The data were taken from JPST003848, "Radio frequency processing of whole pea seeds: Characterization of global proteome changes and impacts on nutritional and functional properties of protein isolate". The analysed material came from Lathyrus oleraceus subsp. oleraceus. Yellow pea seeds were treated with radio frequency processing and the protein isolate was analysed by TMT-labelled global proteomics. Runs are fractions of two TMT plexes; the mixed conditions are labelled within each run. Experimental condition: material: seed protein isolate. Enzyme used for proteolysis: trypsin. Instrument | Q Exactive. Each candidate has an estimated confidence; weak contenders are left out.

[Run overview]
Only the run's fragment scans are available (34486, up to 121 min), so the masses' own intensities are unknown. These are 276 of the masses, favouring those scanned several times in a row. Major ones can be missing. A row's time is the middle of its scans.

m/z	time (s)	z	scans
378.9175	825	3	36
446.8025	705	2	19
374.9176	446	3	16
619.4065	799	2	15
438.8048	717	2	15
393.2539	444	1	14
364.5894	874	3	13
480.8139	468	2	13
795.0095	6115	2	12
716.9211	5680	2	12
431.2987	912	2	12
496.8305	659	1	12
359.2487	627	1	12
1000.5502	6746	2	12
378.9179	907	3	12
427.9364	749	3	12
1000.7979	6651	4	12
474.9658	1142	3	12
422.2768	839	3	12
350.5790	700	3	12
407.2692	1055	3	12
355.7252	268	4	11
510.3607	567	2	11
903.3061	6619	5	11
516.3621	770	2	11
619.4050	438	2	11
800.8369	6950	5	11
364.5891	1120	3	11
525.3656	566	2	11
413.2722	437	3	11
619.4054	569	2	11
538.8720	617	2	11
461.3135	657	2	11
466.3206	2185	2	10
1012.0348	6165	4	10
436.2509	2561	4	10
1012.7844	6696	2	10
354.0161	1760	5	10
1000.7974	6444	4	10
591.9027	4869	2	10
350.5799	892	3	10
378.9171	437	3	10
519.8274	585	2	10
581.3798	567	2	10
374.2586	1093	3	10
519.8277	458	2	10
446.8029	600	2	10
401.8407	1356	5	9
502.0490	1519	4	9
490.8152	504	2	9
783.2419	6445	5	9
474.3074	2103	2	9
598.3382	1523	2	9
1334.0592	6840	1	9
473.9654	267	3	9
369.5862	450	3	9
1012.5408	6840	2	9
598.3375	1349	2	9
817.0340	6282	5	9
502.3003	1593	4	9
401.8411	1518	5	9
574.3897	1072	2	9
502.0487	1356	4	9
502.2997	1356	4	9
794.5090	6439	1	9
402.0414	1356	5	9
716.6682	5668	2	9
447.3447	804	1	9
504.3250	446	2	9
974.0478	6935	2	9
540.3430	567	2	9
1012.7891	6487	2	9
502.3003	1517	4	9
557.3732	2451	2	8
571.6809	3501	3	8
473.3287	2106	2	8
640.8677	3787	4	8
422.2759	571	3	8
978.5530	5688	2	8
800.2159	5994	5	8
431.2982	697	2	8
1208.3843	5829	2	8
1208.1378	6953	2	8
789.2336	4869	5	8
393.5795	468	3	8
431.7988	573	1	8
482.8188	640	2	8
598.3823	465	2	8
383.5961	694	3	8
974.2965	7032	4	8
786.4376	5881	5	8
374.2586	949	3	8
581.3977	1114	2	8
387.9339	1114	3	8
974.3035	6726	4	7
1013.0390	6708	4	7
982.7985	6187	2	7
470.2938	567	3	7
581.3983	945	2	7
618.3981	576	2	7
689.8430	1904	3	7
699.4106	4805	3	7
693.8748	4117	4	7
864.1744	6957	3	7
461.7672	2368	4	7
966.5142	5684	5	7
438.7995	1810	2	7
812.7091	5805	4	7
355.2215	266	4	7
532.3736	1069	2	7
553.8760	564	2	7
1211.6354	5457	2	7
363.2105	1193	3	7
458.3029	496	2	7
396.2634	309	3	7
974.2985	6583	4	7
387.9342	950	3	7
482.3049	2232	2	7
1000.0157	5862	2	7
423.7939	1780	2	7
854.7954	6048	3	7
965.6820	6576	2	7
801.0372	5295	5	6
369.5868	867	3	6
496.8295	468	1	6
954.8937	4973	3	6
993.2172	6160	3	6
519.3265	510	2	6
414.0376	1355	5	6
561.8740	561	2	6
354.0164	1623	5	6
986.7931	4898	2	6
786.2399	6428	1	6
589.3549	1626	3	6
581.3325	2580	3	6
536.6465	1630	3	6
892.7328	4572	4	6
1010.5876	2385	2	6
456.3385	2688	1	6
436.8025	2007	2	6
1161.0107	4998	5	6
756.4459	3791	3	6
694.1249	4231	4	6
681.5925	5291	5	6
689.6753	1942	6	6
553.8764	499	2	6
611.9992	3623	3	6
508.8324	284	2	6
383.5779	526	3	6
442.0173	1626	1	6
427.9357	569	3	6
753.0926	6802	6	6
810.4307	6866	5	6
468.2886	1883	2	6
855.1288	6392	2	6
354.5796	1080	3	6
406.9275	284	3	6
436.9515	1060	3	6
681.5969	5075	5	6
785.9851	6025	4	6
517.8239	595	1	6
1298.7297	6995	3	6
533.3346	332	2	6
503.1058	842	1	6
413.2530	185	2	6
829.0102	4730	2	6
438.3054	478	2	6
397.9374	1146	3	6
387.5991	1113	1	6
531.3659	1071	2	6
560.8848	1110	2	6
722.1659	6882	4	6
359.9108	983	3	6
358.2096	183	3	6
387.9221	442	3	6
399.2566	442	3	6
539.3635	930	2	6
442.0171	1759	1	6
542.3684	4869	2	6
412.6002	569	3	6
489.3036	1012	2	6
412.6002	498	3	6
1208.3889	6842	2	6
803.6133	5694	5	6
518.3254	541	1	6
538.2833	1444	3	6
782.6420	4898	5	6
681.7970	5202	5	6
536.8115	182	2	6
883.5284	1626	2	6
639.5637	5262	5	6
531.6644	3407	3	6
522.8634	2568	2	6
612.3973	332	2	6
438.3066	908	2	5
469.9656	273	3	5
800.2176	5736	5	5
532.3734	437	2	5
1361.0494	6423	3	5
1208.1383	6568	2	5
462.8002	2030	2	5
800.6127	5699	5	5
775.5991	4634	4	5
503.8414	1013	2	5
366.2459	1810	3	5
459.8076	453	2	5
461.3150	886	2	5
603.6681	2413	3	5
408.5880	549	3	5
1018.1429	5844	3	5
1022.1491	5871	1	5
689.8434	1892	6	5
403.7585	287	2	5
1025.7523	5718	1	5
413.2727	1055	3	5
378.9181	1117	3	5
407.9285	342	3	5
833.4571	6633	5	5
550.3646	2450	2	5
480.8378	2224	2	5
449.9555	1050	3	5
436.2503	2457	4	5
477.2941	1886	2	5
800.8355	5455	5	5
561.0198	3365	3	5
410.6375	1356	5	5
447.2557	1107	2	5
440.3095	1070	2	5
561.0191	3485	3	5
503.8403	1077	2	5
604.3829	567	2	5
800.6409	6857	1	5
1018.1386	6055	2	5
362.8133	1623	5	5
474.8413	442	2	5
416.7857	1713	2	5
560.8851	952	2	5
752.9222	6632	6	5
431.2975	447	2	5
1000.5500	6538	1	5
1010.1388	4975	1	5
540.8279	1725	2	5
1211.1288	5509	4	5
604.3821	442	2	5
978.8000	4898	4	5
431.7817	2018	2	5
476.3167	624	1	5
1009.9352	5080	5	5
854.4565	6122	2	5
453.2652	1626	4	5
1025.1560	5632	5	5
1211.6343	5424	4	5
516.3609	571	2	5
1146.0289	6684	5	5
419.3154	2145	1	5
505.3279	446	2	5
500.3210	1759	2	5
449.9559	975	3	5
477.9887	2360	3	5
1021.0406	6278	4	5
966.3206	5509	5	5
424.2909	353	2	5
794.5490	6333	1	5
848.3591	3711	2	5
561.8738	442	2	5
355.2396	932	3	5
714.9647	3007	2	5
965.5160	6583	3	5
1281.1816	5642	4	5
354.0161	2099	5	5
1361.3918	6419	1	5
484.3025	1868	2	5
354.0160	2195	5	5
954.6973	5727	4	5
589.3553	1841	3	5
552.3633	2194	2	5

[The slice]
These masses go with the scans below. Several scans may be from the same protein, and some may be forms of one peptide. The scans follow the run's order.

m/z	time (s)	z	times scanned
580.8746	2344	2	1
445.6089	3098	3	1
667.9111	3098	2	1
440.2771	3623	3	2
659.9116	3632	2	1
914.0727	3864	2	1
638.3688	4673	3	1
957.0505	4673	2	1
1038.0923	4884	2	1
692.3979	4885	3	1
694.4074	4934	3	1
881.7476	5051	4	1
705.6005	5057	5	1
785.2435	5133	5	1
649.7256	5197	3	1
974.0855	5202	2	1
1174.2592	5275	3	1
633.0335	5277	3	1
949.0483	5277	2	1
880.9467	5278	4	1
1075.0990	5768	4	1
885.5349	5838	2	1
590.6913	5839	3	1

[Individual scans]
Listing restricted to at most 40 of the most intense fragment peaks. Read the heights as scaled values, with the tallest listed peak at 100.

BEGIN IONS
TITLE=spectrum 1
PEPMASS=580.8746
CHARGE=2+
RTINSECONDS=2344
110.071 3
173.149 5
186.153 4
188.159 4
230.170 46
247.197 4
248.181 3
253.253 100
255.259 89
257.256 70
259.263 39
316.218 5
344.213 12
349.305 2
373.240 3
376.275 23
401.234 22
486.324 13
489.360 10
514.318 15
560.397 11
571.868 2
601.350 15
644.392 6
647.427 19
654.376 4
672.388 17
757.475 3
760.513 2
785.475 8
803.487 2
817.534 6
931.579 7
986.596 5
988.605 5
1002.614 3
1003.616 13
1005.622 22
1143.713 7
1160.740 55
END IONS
Sequence: [+229.1629]-NGISAIK[+229.1629] (99%)
Peak annotations: 230.170 [intact tag], 316.218 [a1], 344.213 [b1], 373.240 [a2], 376.275 [y1], 401.234 [b2], 486.324 [a3], 489.360 [y2], 514.318 [b3], 560.397 [y3], 571.868 [precursor-H2O++], 601.350 [b4], 644.392 [a5], 647.427 [y4], 654.376 [b5-H2O], 672.388 [b5], 757.475 [a6], 760.513 [y5], 785.475 [b6], 817.534 [y6], 1160.740 [precursor]

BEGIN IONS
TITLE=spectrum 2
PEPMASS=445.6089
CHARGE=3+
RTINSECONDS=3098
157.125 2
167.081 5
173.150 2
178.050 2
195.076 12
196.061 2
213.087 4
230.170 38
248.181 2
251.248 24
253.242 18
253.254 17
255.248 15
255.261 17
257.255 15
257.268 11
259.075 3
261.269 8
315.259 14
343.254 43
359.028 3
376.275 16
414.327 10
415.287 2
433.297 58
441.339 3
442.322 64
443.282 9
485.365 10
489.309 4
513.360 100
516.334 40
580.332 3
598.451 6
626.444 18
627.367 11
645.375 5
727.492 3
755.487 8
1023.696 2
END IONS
Sequence: [+229.1629]-LVALEM[+15.9949]GK[+229.1629] (99%)
Peak annotations: 230.170 [intact tag], 315.259 [a1], 343.254 [b1], 376.275 [y1], 414.327 [a2], 415.287 [y2-H2O], 433.297 [y2], 442.322 [b2], 485.365 [a3], 513.360 [b3], 516.334 [y3-CH4SO], 580.332 [y3], 598.451 [a4], 626.444 [b4], 645.375 [y4-CH4SO], 727.492 [a5], 755.487 [b5]

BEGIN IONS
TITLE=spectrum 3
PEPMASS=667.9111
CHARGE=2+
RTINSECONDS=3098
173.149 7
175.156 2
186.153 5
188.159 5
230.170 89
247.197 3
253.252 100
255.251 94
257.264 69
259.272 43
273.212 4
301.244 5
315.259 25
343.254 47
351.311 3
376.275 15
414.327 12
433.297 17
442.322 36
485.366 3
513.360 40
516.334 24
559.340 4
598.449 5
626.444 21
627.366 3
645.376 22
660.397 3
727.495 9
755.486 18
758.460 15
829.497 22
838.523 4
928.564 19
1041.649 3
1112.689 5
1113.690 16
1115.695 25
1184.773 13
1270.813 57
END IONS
The same neutral mass as scan 2, in a different charge state and at about the same time. Recurring here: scan 2's b1, b2, b3, b4, b5, y1 and y2.
Sequence: [+229.1629]-LVALEM[+15.9949]GK[+229.1629] (99%)
Peak annotations: 230.170 [intact tag], 315.259 [a1], 343.254 [b1], 376.275 [y1], 414.327 [a2], 433.297 [y2], 442.322 [b2], 485.366 [a3], 513.360 [b3], 516.334 [y3-CH4SO], 598.449 [a4], 626.444 [b4], 645.376 [y4-CH4SO], 727.495 [a5], 755.486 [b5], 758.460 [y5-CH4SO], 829.497 [y6-CH4SO], 838.523 [b6-CH4SO], 928.564 [y7-CH4SO]

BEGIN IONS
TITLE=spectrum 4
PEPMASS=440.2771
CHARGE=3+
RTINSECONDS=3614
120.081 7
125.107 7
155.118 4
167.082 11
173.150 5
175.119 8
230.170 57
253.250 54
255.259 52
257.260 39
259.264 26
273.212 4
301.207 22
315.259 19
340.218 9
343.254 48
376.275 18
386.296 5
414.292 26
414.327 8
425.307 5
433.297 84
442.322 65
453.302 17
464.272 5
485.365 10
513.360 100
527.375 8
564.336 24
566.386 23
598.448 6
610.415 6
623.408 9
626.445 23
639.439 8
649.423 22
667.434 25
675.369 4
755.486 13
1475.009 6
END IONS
Relative to scan 2, the neutral mass is about 16.00 Da lighter. Recurring here: that scan's b1, b2, b3, b4, b5, y1 and y2. Shifted by that mass: scan 2's y3 to 564.336.
Sequence: [+229.1629]-LVALEMGK[+229.1629] (99%)
Peak annotations: 230.170 [intact tag], 315.259 [a1], 343.254 [b1], 376.275 [y1], 414.327 [a2], 433.297 [y2], 442.322 [b2], 485.365 [a3], 513.360 [b3], 564.336 [y3], 598.448 [a4], 626.445 [b4], 675.369 [y4-H2O], 755.486 [b5]

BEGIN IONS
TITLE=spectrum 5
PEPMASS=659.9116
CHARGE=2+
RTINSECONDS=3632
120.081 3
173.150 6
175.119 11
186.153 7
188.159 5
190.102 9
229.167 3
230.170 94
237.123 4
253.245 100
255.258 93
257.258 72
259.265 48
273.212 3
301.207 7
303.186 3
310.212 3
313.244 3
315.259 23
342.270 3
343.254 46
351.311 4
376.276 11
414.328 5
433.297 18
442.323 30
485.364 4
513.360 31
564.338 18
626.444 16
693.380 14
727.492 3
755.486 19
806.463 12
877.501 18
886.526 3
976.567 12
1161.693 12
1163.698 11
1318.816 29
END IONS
The same neutral mass as scan 4, at another charge and at about the same time. The peaks in common include that scan's b1, b2, b3, b4, b5, y1, y2 and y3.
Sequence: [+229.1629]-LVALEMGK[+229.1629] (99%)
Peak annotations: 230.170 [intact tag], 315.259 [a1], 343.254 [b1], 376.276 [y1], 414.328 [a2], 433.297 [y2], 442.323 [b2], 485.364 [a3], 513.360 [b3], 564.338 [y3], 626.444 [b4], 693.380 [y4], 727.492 [a5], 755.486 [b5], 806.463 [y5], 877.501 [y6], 886.526 [b6], 976.567 [y7], 1318.816 [precursor]

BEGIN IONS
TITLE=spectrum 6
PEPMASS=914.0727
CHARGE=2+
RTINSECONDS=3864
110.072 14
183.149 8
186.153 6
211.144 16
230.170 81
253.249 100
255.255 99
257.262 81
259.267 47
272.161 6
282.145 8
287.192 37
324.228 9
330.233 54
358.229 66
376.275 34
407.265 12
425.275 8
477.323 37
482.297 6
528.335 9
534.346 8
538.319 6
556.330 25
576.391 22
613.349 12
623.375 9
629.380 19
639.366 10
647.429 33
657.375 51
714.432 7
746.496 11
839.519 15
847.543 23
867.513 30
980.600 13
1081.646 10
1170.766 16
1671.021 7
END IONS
Sequence: [+229.1629]-GAPTTPLITVAVTK[+229.1629] (99%)
Peak annotations: 183.149 [internal PL-CO], 211.144 [internal PL], 230.170 [intact tag], 272.161 [internal TVA], 287.192 [b1], 324.228 [internal PLI], 330.233 [a2], 358.229 [b2], 376.275 [y1], 425.275 [internal TPLI], 477.323 [y2], 528.335 [a4], 538.319 [b4-H2O], 556.330 [b4], 576.391 [y3], 623.375 [internal PTTPLI], 629.380 [a5], 639.366 [b5-H2O], 647.429 [y4], 657.375 [b5], 746.496 [y5], 839.519 [a7], 847.543 [y6], 867.513 [b7], 980.600 [b8], 1081.646 [b9], 1170.766 [y9]

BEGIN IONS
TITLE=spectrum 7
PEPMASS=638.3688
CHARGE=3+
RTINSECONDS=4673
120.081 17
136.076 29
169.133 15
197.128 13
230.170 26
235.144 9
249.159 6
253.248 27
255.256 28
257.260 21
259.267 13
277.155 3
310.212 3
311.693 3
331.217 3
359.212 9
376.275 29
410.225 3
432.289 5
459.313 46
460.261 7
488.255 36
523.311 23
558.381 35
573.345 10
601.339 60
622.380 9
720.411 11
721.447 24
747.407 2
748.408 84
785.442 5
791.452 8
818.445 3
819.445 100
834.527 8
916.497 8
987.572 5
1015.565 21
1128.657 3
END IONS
Sequence: [+229.1629]-EELFAPVLYVM[+15.9949]K[+229.1629] (99%)
Peak annotations: 120.081 [F immonium], 136.076 [Y immonium], 169.133 [internal PV-CO], 197.128 [internal PV], 230.170 [intact tag], 249.159 [internal LY-CO], 277.155 [internal LY], 310.212 [internal PVL], 311.693 [y3++], 331.217 [a1], 359.212 [b1], 376.275 [y1], 459.313 [y2-CH4SO], 460.261 [a2], 488.255 [b2], 523.311 [y2], 558.381 [y3-CH4SO], 573.345 [a3], 601.339 [b3], 622.380 [y3], 720.411 [a4], 721.447 [y4-CH4SO], 748.408 [b4], 785.442 [y4], 791.452 [a5], 819.445 [b5], 834.527 [y5-CH4SO], 916.497 [b6], 987.572 [a7], 1015.565 [b7], 1128.657 [b8]

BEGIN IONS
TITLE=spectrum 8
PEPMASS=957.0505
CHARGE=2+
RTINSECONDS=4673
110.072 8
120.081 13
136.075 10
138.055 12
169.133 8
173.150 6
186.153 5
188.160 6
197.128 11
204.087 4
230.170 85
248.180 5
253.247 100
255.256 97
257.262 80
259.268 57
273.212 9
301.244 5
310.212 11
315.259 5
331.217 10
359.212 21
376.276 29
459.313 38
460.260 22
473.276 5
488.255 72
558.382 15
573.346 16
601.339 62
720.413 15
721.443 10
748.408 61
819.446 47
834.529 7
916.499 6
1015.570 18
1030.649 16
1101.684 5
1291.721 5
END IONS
The same neutral mass as scan 7, in a different charge state and at about the same time. Shared peaks include scan 7's b1, b2, b3, b4, b5, b6, b7 and y1.
Sequence: [+229.1629]-EELFAPVLYVM[+15.9949]K[+229.1629] (99%)
Peak annotations: 120.081 [F immonium], 136.075 [Y immonium], 230.170 [intact tag], 310.212 [internal PVL], 331.217 [a1], 359.212 [b1], 376.276 [y1], 459.313 [y2-CH4SO], 460.260 [a2], 473.276 [internal PVLY], 488.255 [b2], 558.382 [y3-CH4SO], 573.346 [a3], 601.339 [b3], 720.413 [a4], 721.443 [y4-CH4SO], 748.408 [b4], 819.446 [b5], 834.529 [y5-CH4SO], 916.499 [b6], 1015.570 [b7], 1030.649 [y7-CH4SO], 1101.684 [y8-CH4SO], 1291.721 [b9]

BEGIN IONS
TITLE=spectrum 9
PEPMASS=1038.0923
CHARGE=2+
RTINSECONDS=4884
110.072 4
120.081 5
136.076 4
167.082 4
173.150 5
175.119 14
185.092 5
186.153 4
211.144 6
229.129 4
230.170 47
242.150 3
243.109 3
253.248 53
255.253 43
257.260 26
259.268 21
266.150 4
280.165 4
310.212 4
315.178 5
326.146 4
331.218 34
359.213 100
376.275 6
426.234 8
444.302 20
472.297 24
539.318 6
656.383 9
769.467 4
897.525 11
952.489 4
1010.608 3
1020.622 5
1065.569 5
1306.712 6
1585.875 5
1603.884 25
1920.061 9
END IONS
Sequence: [+229.1629]-EIPSLQLINQTLSYAR (99%)
Peak annotations: 136.076 [Y immonium], 167.082 [internal PS-H2O], 175.119 [y1], 185.092 [internal PS], 211.144 [internal IP], 229.129 [y2-NH3], 230.170 [intact tag], 242.150 [internal LQ], 243.109 [internal NQ], 331.218 [a1], 359.213 [b1], 426.234 [internal PSLQ], 444.302 [a2], 472.297 [b2], 539.318 [internal PSLQL], 656.383 [b4], 769.467 [b5], 897.525 [b6], 952.489 [y8], 1010.608 [b7], 1065.569 [y9], 1306.712 [y11], 1585.875 [y14-H2O], 1603.884 [y14]

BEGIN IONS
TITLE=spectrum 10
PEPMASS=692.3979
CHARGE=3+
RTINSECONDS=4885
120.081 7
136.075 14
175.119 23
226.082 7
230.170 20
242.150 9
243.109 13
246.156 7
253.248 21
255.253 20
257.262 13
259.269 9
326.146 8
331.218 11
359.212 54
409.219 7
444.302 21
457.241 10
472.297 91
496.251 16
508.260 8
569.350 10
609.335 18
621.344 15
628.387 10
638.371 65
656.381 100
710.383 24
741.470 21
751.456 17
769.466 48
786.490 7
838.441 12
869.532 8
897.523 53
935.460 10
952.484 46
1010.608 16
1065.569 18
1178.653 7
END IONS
Same neutral mass as scan 9, at another charge and at about the same time. Recurring here: scan 9's b2, b4, b5, b6, b7, y1, y8 and y9.
Sequence: [+229.1629]-EIPSLQLINQTLSYAR (99%)
Peak annotations: 136.075 [Y immonium], 175.119 [y1], 230.170 [intact tag], 242.150 [internal LQ], 243.109 [internal NQ], 246.156 [y2], 331.218 [a1], 359.212 [b1], 409.219 [y3], 444.302 [a2], 457.241 [internal INQT], 472.297 [b2], 496.251 [y4], 569.350 [b3], 609.335 [y5], 628.387 [a4], 638.371 [b4-H2O], 656.381 [b4], 710.383 [y6], 741.470 [a5], 751.456 [b5-H2O], 769.466 [b5], 838.441 [y7], 869.532 [a6], 897.523 [b6], 935.460 [y8-NH3], 952.484 [y8], 1010.608 [b7], 1065.569 [y9], 1178.653 [y10]

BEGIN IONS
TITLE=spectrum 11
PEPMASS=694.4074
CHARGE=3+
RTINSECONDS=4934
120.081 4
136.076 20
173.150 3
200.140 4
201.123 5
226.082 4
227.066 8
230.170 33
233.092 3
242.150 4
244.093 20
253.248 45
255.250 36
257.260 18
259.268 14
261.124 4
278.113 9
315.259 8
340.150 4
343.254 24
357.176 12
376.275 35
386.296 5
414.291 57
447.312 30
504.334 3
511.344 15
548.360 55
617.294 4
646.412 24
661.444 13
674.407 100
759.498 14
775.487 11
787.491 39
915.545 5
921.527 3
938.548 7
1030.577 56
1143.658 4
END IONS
Sequence: [+229.1629]-LAPYIQDIYNITAK[+229.1629] (99%)
Peak annotations: 136.076 [Y immonium], 230.170 [intact tag], 242.150 [internal IQ], 244.093 [internal QD], 261.124 [internal PY], 278.113 [internal YN], 315.259 [a1], 343.254 [b1], 357.176 [internal IQD], 376.275 [y1], 386.296 [a2], 414.291 [b2], 447.312 [y2], 511.344 [b3], 548.360 [y3], 617.294 [internal PYIQD], 646.412 [a4], 661.444 [y4], 674.407 [b4], 759.498 [a5], 775.487 [y5], 787.491 [b5], 915.545 [b6], 921.527 [y6-NH3], 938.548 [y6], 1030.577 [b7], 1143.658 [b8]

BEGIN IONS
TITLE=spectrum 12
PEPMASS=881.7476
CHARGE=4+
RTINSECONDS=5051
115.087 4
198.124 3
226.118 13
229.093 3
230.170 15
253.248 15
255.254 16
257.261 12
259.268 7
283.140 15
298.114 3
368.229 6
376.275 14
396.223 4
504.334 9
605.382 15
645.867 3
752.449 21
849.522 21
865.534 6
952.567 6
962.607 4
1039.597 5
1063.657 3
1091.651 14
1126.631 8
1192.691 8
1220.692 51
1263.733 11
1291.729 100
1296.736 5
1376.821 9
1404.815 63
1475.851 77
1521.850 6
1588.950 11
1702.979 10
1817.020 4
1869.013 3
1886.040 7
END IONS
Sequence: [+229.1629]-FK[+229.1629]DLEEAIALNNSVPQGLSSSIFTQK[+229.1629] (99%)
Peak annotations: 198.124 [internal PQ-CO], 226.118 [internal PQ], 229.093 [internal NN], 230.170 [intact tag], 283.140 [internal PQG], 376.275 [y1], 396.223 [internal PQGL], 504.334 [y2], 605.382 [y3], 752.449 [y4], 849.522 [b3], 865.534 [y5], 952.567 [y6], 962.607 [b4], 1039.597 [y7], 1063.657 [a5], 1091.651 [b5], 1126.631 [y8], 1192.691 [a6], 1220.692 [b6], 1263.733 [a7], 1291.729 [b7], 1296.736 [y10], 1376.821 [a8], 1404.815 [b8], 1475.851 [b9], 1521.850 [y12], 1702.979 [b11], 1817.020 [b12], 1886.040 [b13-H2O]

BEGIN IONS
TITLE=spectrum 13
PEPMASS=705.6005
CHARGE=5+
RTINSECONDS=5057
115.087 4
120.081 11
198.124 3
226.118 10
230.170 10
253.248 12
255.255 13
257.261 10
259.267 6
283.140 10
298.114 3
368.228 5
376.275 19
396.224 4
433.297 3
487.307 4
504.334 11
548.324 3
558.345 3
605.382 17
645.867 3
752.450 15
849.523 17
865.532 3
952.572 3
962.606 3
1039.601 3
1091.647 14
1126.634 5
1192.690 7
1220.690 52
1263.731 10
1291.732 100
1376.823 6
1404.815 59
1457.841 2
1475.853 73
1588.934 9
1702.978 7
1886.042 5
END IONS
The same neutral mass as scan 12, at another charge and at about the same time. Shared peaks include scan 12's y1, y2, y3, y4, y5, y6, y7 and y8.
Sequence: [+229.1629]-FK[+229.1629]DLEEAIALNNSVPQGLSSSIFTQK[+229.1629] (99%)
Peak annotations: 120.081 [F immonium], 198.124 [internal PQ-CO], 226.118 [internal PQ], 230.170 [intact tag], 283.140 [internal PQG], 376.275 [y1], 396.224 [internal PQGL], 487.307 [y2-NH3], 504.334 [y2], 605.382 [y3], 752.450 [y4], 849.523 [b3], 865.532 [y5], 952.572 [y6], 962.606 [b4], 1039.601 [y7], 1091.647 [b5], 1126.634 [y8], 1192.690 [a6], 1220.690 [b6], 1263.731 [a7], 1291.732 [b7], 1376.823 [a8], 1404.815 [b8], 1457.841 [b9-H2O], 1475.853 [b9], 1588.934 [b10], 1702.978 [b11], 1886.042 [b13-H2O]

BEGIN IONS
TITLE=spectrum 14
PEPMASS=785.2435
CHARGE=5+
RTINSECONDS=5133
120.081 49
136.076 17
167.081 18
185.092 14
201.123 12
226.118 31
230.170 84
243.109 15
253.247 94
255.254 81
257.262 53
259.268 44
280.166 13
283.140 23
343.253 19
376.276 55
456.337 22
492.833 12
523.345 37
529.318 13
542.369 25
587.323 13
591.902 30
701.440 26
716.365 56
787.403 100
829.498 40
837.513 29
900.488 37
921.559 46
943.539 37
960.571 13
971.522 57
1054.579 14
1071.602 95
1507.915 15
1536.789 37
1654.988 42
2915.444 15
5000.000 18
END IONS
Sequence: [+229.1629]-DLEEAIALNNSVPQGLSSSIFTQK[+229.1629]PSTIFK[+229.1629] (90%)
Peak annotations: 120.081 [F immonium], 230.170 [intact tag], 283.140 [internal PQG], 376.276 [y1], 523.345 [y2], 587.323 [b3], 716.365 [b4], 787.403 [b5], 900.488 [b6], 921.559 [y6], 971.522 [b7], 1507.915 [y9], 1654.988 [y10]

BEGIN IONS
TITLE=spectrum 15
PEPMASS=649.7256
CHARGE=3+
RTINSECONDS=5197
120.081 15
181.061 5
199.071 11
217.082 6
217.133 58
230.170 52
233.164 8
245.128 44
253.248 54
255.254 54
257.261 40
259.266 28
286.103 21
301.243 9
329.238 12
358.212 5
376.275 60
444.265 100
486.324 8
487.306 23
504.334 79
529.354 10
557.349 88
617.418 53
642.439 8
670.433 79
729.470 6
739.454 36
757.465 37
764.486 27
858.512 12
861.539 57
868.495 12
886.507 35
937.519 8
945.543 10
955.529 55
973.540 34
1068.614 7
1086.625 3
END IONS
Sequence: [+229.1629]-VDILSESLPFIQK[+229.1629] (99%)
Peak annotations: 120.081 [F immonium], 199.071 [internal SE-H2O], 217.082 [internal SE], 217.133 [internal PF-CO], 230.170 [intact tag], 245.128 [internal PF], 301.243 [a1], 329.238 [b1], 358.212 [internal LPF], 376.275 [y1], 444.265 [b2], 486.324 [y2-H2O], 487.306 [y2-NH3], 504.334 [y2], 529.354 [a3], 557.349 [b3], 617.418 [y3], 642.439 [a4], 670.433 [b4], 729.470 [a5], 739.454 [b5-H2O], 757.465 [b5], 764.486 [y4], 858.512 [a6], 861.539 [y5], 868.495 [b6-H2O], 886.507 [b6], 945.543 [a7], 955.529 [b7-H2O], 973.540 [b7], 1068.614 [b8-H2O], 1086.625 [b8]

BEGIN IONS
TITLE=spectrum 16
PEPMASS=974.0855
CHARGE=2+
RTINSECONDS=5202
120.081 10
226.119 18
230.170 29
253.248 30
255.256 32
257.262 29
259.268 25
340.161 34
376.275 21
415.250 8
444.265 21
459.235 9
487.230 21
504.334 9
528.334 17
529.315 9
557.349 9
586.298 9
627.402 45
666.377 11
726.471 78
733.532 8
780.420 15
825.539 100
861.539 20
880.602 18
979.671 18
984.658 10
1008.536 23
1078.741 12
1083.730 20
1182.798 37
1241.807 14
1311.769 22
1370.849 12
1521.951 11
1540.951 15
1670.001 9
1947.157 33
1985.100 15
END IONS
Same neutral mass as scan 15, at another charge and at about the same time. Shared peaks include scan 15's b2, b3, y1, y2 and y5.
Sequence: [+229.1629]-VDILSESLPFIQK[+229.1629] (90%)
Peak annotations: 120.081 [F immonium], 230.170 [intact tag], 376.275 [y1], 444.265 [b2], 504.334 [y2], 557.349 [b3], 861.539 [y5], 1947.157 [precursor]

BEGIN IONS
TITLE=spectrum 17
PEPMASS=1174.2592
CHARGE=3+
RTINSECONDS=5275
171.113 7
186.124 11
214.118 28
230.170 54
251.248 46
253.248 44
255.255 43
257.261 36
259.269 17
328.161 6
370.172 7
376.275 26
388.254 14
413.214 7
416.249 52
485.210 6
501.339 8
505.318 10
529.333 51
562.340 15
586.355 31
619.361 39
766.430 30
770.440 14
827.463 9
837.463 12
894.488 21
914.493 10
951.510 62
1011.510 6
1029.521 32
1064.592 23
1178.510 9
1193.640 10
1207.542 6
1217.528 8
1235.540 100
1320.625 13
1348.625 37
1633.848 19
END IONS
Sequence: [+229.1629]-WIGPSGSDC[+45.9877]GIVNVNIPTNGAEIGGAFGGEK[+229.1629] (90%)
Peak annotations: 171.113 [internal IG], 186.124 [internal VN-CO], 214.118 [internal VN], 230.170 [intact tag], 328.161 [internal NVN], 370.172 [internal PTNG], 376.275 [y1], 388.254 [a1], 416.249 [b1], 501.339 [a2], 505.318 [y2], 529.333 [b2], 562.340 [y3], 586.355 [b3], 619.361 [y4], 766.430 [y5], 770.440 [b5], 827.463 [b6], 837.463 [y6], 894.488 [y7], 914.493 [b7], 951.510 [y8], 1011.510 [b8-H2O], 1029.521 [b8], 1064.592 [y9], 1178.510 [b9], 1193.640 [y10], 1207.542 [a10], 1217.528 [b10-H2O], 1235.540 [b10], 1320.625 [a11], 1348.625 [b11], 1633.848 [y15]

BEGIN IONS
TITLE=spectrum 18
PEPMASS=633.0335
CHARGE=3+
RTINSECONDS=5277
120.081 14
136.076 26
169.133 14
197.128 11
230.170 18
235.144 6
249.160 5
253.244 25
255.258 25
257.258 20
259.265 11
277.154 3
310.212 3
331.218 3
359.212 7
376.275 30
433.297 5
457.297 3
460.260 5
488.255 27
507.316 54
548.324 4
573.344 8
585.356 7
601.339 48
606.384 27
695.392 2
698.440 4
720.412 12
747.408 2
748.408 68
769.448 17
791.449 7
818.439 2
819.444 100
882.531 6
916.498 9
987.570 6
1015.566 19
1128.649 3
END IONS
Compared with scan 7, the neutral mass is about 16.01 Da lighter. Shared peaks include that scan's b2, b3, b4, b5, b6, b7, b8 and y1. Shifted by that mass: that scan's y2 to 507.316, y3 to 606.384, y4 to 769.448.
Sequence: [+229.1629]-EELFAPVLYVMK[+229.1629] (99%)
Peak annotations: 120.081 [F immonium], 136.076 [Y immonium], 169.133 [internal PV-CO], 197.128 [internal PV], 230.170 [intact tag], 249.160 [internal LY-CO], 277.154 [internal LY], 310.212 [internal PVL], 331.218 [a1], 359.212 [b1], 376.275 [y1], 460.260 [a2], 488.255 [b2], 507.316 [y2], 573.344 [a3], 601.339 [b3], 606.384 [y3], 720.412 [a4], 748.408 [b4], 769.448 [y4], 791.449 [a5], 819.444 [b5], 882.531 [y5], 916.498 [b6], 987.570 [a7], 1015.566 [b7], 1128.649 [b8]

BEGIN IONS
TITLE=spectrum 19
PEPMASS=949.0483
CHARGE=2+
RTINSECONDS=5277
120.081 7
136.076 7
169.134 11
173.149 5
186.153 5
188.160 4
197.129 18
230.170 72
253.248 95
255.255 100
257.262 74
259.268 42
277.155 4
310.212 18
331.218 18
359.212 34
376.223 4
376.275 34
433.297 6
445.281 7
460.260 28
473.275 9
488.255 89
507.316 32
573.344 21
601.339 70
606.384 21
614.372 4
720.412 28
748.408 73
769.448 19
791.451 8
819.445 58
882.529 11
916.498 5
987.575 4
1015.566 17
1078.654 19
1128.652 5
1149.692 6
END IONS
The same neutral mass as scan 18, in a different charge state and at about the same time. The peaks in common include that scan's b6, b7, b8, y1, y2, y3, y4 and y5.
Sequence: [+229.1629]-EELFAPVLYVMK[+229.1629] (99%)
Peak annotations: 120.081 [F immonium], 136.076 [Y immonium], 169.134 [internal PV-CO], 197.129 [internal PV], 230.170 [intact tag], 277.155 [internal LY], 310.212 [internal PVL], 331.218 [a1], 359.212 [b1], 376.223 [internal VLY], 376.275 [y1], 460.260 [a2], 473.275 [internal PVLY], 488.255 [b2], 507.316 [y2], 573.344 [a3], 601.339 [b3], 606.384 [y3], 720.412 [a4], 748.408 [b4], 769.448 [y4], 791.451 [a5], 819.445 [b5], 882.529 [y5], 916.498 [b6], 987.575 [a7], 1015.566 [b7], 1078.654 [y7], 1128.652 [b8], 1149.692 [y8]

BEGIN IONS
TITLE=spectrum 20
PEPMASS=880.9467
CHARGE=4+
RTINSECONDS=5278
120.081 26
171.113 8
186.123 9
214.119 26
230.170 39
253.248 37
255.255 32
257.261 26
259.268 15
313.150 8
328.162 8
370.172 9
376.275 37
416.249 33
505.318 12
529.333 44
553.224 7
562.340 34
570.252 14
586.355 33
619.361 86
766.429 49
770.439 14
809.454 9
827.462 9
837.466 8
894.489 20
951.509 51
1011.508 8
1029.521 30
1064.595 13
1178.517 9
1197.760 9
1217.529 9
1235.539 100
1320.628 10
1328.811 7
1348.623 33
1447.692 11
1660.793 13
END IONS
The same neutral mass as scan 17, in a different charge state and at about the same time. The peaks in common include that scan's y2, y3, y4, y5, y6, y7, y8 and y9.
Sequence: [+229.1629]-WIGPSGSDC[+45.9877]GIVNVNIPTNGAEIGGAFGGEK[+229.1629] (90%)
Peak annotations: 120.081 [F immonium], 171.113 [internal IG], 186.123 [internal VN-CO], 214.119 [internal VN], 230.170 [intact tag], 313.150 [internal PTN], 328.162 [internal NVN], 370.172 [internal PTNG], 376.275 [y1], 416.249 [b1], 505.318 [y2], 529.333 [b2], 562.340 [y3], 570.252 [internal PTNGAE], 586.355 [b3], 619.361 [y4], 766.429 [y5], 770.439 [b5], 809.454 [b6-H2O], 827.462 [b6], 837.466 [y6], 894.489 [y7], 951.509 [y8], 1011.508 [b8-H2O], 1029.521 [b8], 1064.595 [y9], 1178.517 [b9], 1217.529 [b10-H2O], 1235.539 [b10], 1320.628 [a11], 1348.623 [b11], 1447.692 [b12], 1660.793 [b14]

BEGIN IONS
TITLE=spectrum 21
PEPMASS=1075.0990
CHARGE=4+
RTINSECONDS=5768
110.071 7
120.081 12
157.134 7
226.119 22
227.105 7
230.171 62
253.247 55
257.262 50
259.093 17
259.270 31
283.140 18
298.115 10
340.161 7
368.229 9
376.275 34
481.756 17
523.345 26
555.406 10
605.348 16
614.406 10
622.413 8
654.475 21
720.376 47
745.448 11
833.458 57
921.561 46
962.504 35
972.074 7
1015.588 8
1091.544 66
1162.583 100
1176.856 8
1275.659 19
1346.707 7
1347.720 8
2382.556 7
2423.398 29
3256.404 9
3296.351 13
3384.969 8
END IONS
Sequence: [+229.1629]-FK[+100.0160]DLEEAIALNNSVPQGLSSSIFTQK[+229.1629]PSTIFK[+229.1629] (40%); else something unlisted (60%)
Peak annotations: 120.081 [F immonium], 226.119 [internal PQ], 230.171 [intact tag], 259.093 [internal EE], 283.140 [internal PQG], 376.275 [y1], 481.756 [b5++], 523.345 [y2], 605.348 [b2], 720.376 [b3], 833.458 [b4], 921.561 [y6], 962.504 [b5], 1091.544 [b6], 1162.583 [b7], 1275.659 [b8], 1346.707 [b9], 1347.720 [b9 isotope]

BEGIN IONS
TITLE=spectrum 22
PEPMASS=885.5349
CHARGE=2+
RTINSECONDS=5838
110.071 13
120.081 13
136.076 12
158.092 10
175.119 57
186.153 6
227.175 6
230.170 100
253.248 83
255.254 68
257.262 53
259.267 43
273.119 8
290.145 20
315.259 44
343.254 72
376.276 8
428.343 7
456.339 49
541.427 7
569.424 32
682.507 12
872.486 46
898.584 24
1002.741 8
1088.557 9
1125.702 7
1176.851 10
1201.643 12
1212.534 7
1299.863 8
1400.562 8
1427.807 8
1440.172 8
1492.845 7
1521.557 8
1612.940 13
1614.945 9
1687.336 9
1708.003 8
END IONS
Sequence: [+229.1629]-LILLTDVAGILEDR (99%)
Peak annotations: 158.092 [y1-NH3], 175.119 [y1], 227.175 [internal IL], 230.170 [intact tag], 273.119 [y2-NH3], 290.145 [y2], 315.259 [a1], 343.254 [b1], 428.343 [a2], 456.339 [b2], 541.427 [a3], 569.424 [b3], 682.507 [b4], 872.486 [y8], 898.584 [b6], 1088.557 [y10], 1125.702 [b9], 1201.643 [y11], 1427.807 [y13]

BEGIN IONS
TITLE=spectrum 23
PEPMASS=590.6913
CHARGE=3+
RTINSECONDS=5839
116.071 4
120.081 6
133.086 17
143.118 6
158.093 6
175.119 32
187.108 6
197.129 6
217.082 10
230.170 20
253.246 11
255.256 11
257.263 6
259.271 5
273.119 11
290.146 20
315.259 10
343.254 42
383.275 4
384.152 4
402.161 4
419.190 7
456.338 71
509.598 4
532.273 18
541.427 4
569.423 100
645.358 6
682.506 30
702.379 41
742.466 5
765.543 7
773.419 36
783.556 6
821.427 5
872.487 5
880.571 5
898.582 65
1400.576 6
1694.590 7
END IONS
Same neutral mass as scan 22, at another charge and at about the same time. Recurring here: scan 22's b1, b2, b3, b4, b6, y1, y2 and y8.
Sequence: [+229.1629]-LILLTDVAGILEDR (99%)
Peak annotations: 158.093 [y1-NH3], 175.119 [y1], 217.082 [internal TD], 230.170 [intact tag], 273.119 [y2-NH3], 290.146 [y2], 315.259 [a1], 343.254 [b1], 402.161 [y3-NH3], 419.190 [y3], 456.338 [b2], 532.273 [y4], 541.427 [a3], 569.423 [b3], 645.358 [y5], 682.506 [b4], 702.379 [y6], 765.543 [b5-H2O], 773.419 [y7], 783.556 [b5], 872.487 [y8], 880.571 [b6-H2O], 898.582 [b6]

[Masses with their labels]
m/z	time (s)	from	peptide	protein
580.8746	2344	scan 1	[+229.1629]-NGISAIK[+229.1629]	Aldehyde dehydrogenase family 7 member A1 (P25795)
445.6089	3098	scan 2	[+229.1629]-LVALEM[+15.9949]GK[+229.1629]	Aldehyde dehydrogenase family 7 member A1 (P25795)
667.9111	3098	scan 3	[+229.1629]-LVALEM[+15.9949]GK[+229.1629]	Aldehyde dehydrogenase family 7 member A1 (P25795)
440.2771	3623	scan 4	[+229.1629]-LVALEMGK[+229.1629]	Aldehyde dehydrogenase family 7 member A1 (P25795)
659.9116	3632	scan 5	[+229.1629]-LVALEMGK[+229.1629]	Aldehyde dehydrogenase family 7 member A1 (P25795)
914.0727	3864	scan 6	[+229.1629]-GAPTTPLITVAVTK[+229.1629]	Aldehyde dehydrogenase family 7 member A1 (P25795)
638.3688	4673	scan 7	[+229.1629]-EELFAPVLYVM[+15.9949]K[+229.1629]	Aldehyde dehydrogenase family 7 member A1 (P25795)
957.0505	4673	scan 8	[+229.1629]-EELFAPVLYVM[+15.9949]K[+229.1629]	Aldehyde dehydrogenase family 7 member A1 (P25795)
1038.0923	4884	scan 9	[+229.1629]-EIPSLQLINQTLSYAR	26S proteasome non-ATPase regulatory subunit 8 A (A0A9D5A2Z4)
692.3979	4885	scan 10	[+229.1629]-EIPSLQLINQTLSYAR	26S proteasome non-ATPase regulatory subunit 8 A (A0A9D5A2Z4)
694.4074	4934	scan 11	[+229.1629]-LAPYIQDIYNITAK[+229.1629]	Importin subunit beta-1 (A0A9D5AHA8)
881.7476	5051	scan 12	[+229.1629]-FK[+229.1629]DLEEAIALNNSVPQGLSSSIFTQK[+229.1629]	Aldehyde dehydrogenase family 7 member A1 (P25795)
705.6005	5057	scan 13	[+229.1629]-FK[+229.1629]DLEEAIALNNSVPQGLSSSIFTQK[+229.1629]	Aldehyde dehydrogenase family 7 member A1 (P25795)
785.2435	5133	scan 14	[+229.1629]-DLEEAIALNNSVPQGLSSSIFTQK[+229.1629]PSTIFK[+229.1629]	Aldehyde dehydrogenase family 7 member A1 (P25795)
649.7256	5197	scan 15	[+229.1629]-VDILSESLPFIQK[+229.1629]	acetylglutamate kinase (A0A9D5AD54)
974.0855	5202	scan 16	[+229.1629]-VDILSESLPFIQK[+229.1629]	acetylglutamate kinase (A0A9D5AD54)
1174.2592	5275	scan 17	[+229.1629]-WIGPSGSDC[+45.9877]GIVNVNIPTNGAEIGGAFGGEK[+229.1629]	Aldehyde dehydrogenase family 7 member A1 (P25795)
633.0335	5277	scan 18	[+229.1629]-EELFAPVLYVMK[+229.1629]	Aldehyde dehydrogenase family 7 member A1 (P25795)
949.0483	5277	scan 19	[+229.1629]-EELFAPVLYVMK[+229.1629]	Aldehyde dehydrogenase family 7 member A1 (P25795)
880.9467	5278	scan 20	[+229.1629]-WIGPSGSDC[+45.9877]GIVNVNIPTNGAEIGGAFGGEK[+229.1629]	Aldehyde dehydrogenase family 7 member A1 (P25795)
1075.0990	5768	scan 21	[+229.1629]-FK[+100.0160]DLEEAIALNNSVPQGLSSSIFTQK[+229.1629]PSTIFK[+229.1629] (only a guess)	Aldehyde dehydrogenase family 7 member A1 (P25795), if the peptide is right
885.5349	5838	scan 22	[+229.1629]-LILLTDVAGILEDR	acetylglutamate kinase (A0A9D5AD54)
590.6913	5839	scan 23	[+229.1629]-LILLTDVAGILEDR	acetylglutamate kinase (A0A9D5AD54)

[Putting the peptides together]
- Scans 1, 2, 3, 4, 5, 6, 7, 8, 12, 13, 14, 17, 18, 19 and 20: 7 peptides of Aldehyde dehydrogenase family 7 member A1 (P25795). These scans cover residues 101-108, 189-202, 353-359 and 395-469 of its 508 residues. Scan 21 may belong here too.
- Scans 15, 16, 22 and 23: 2 peptides of acetylglutamate kinase (KIW84_050929, A0A9D5AD54). These scans cover residues 64-76 and 255-268 of its 341 residues.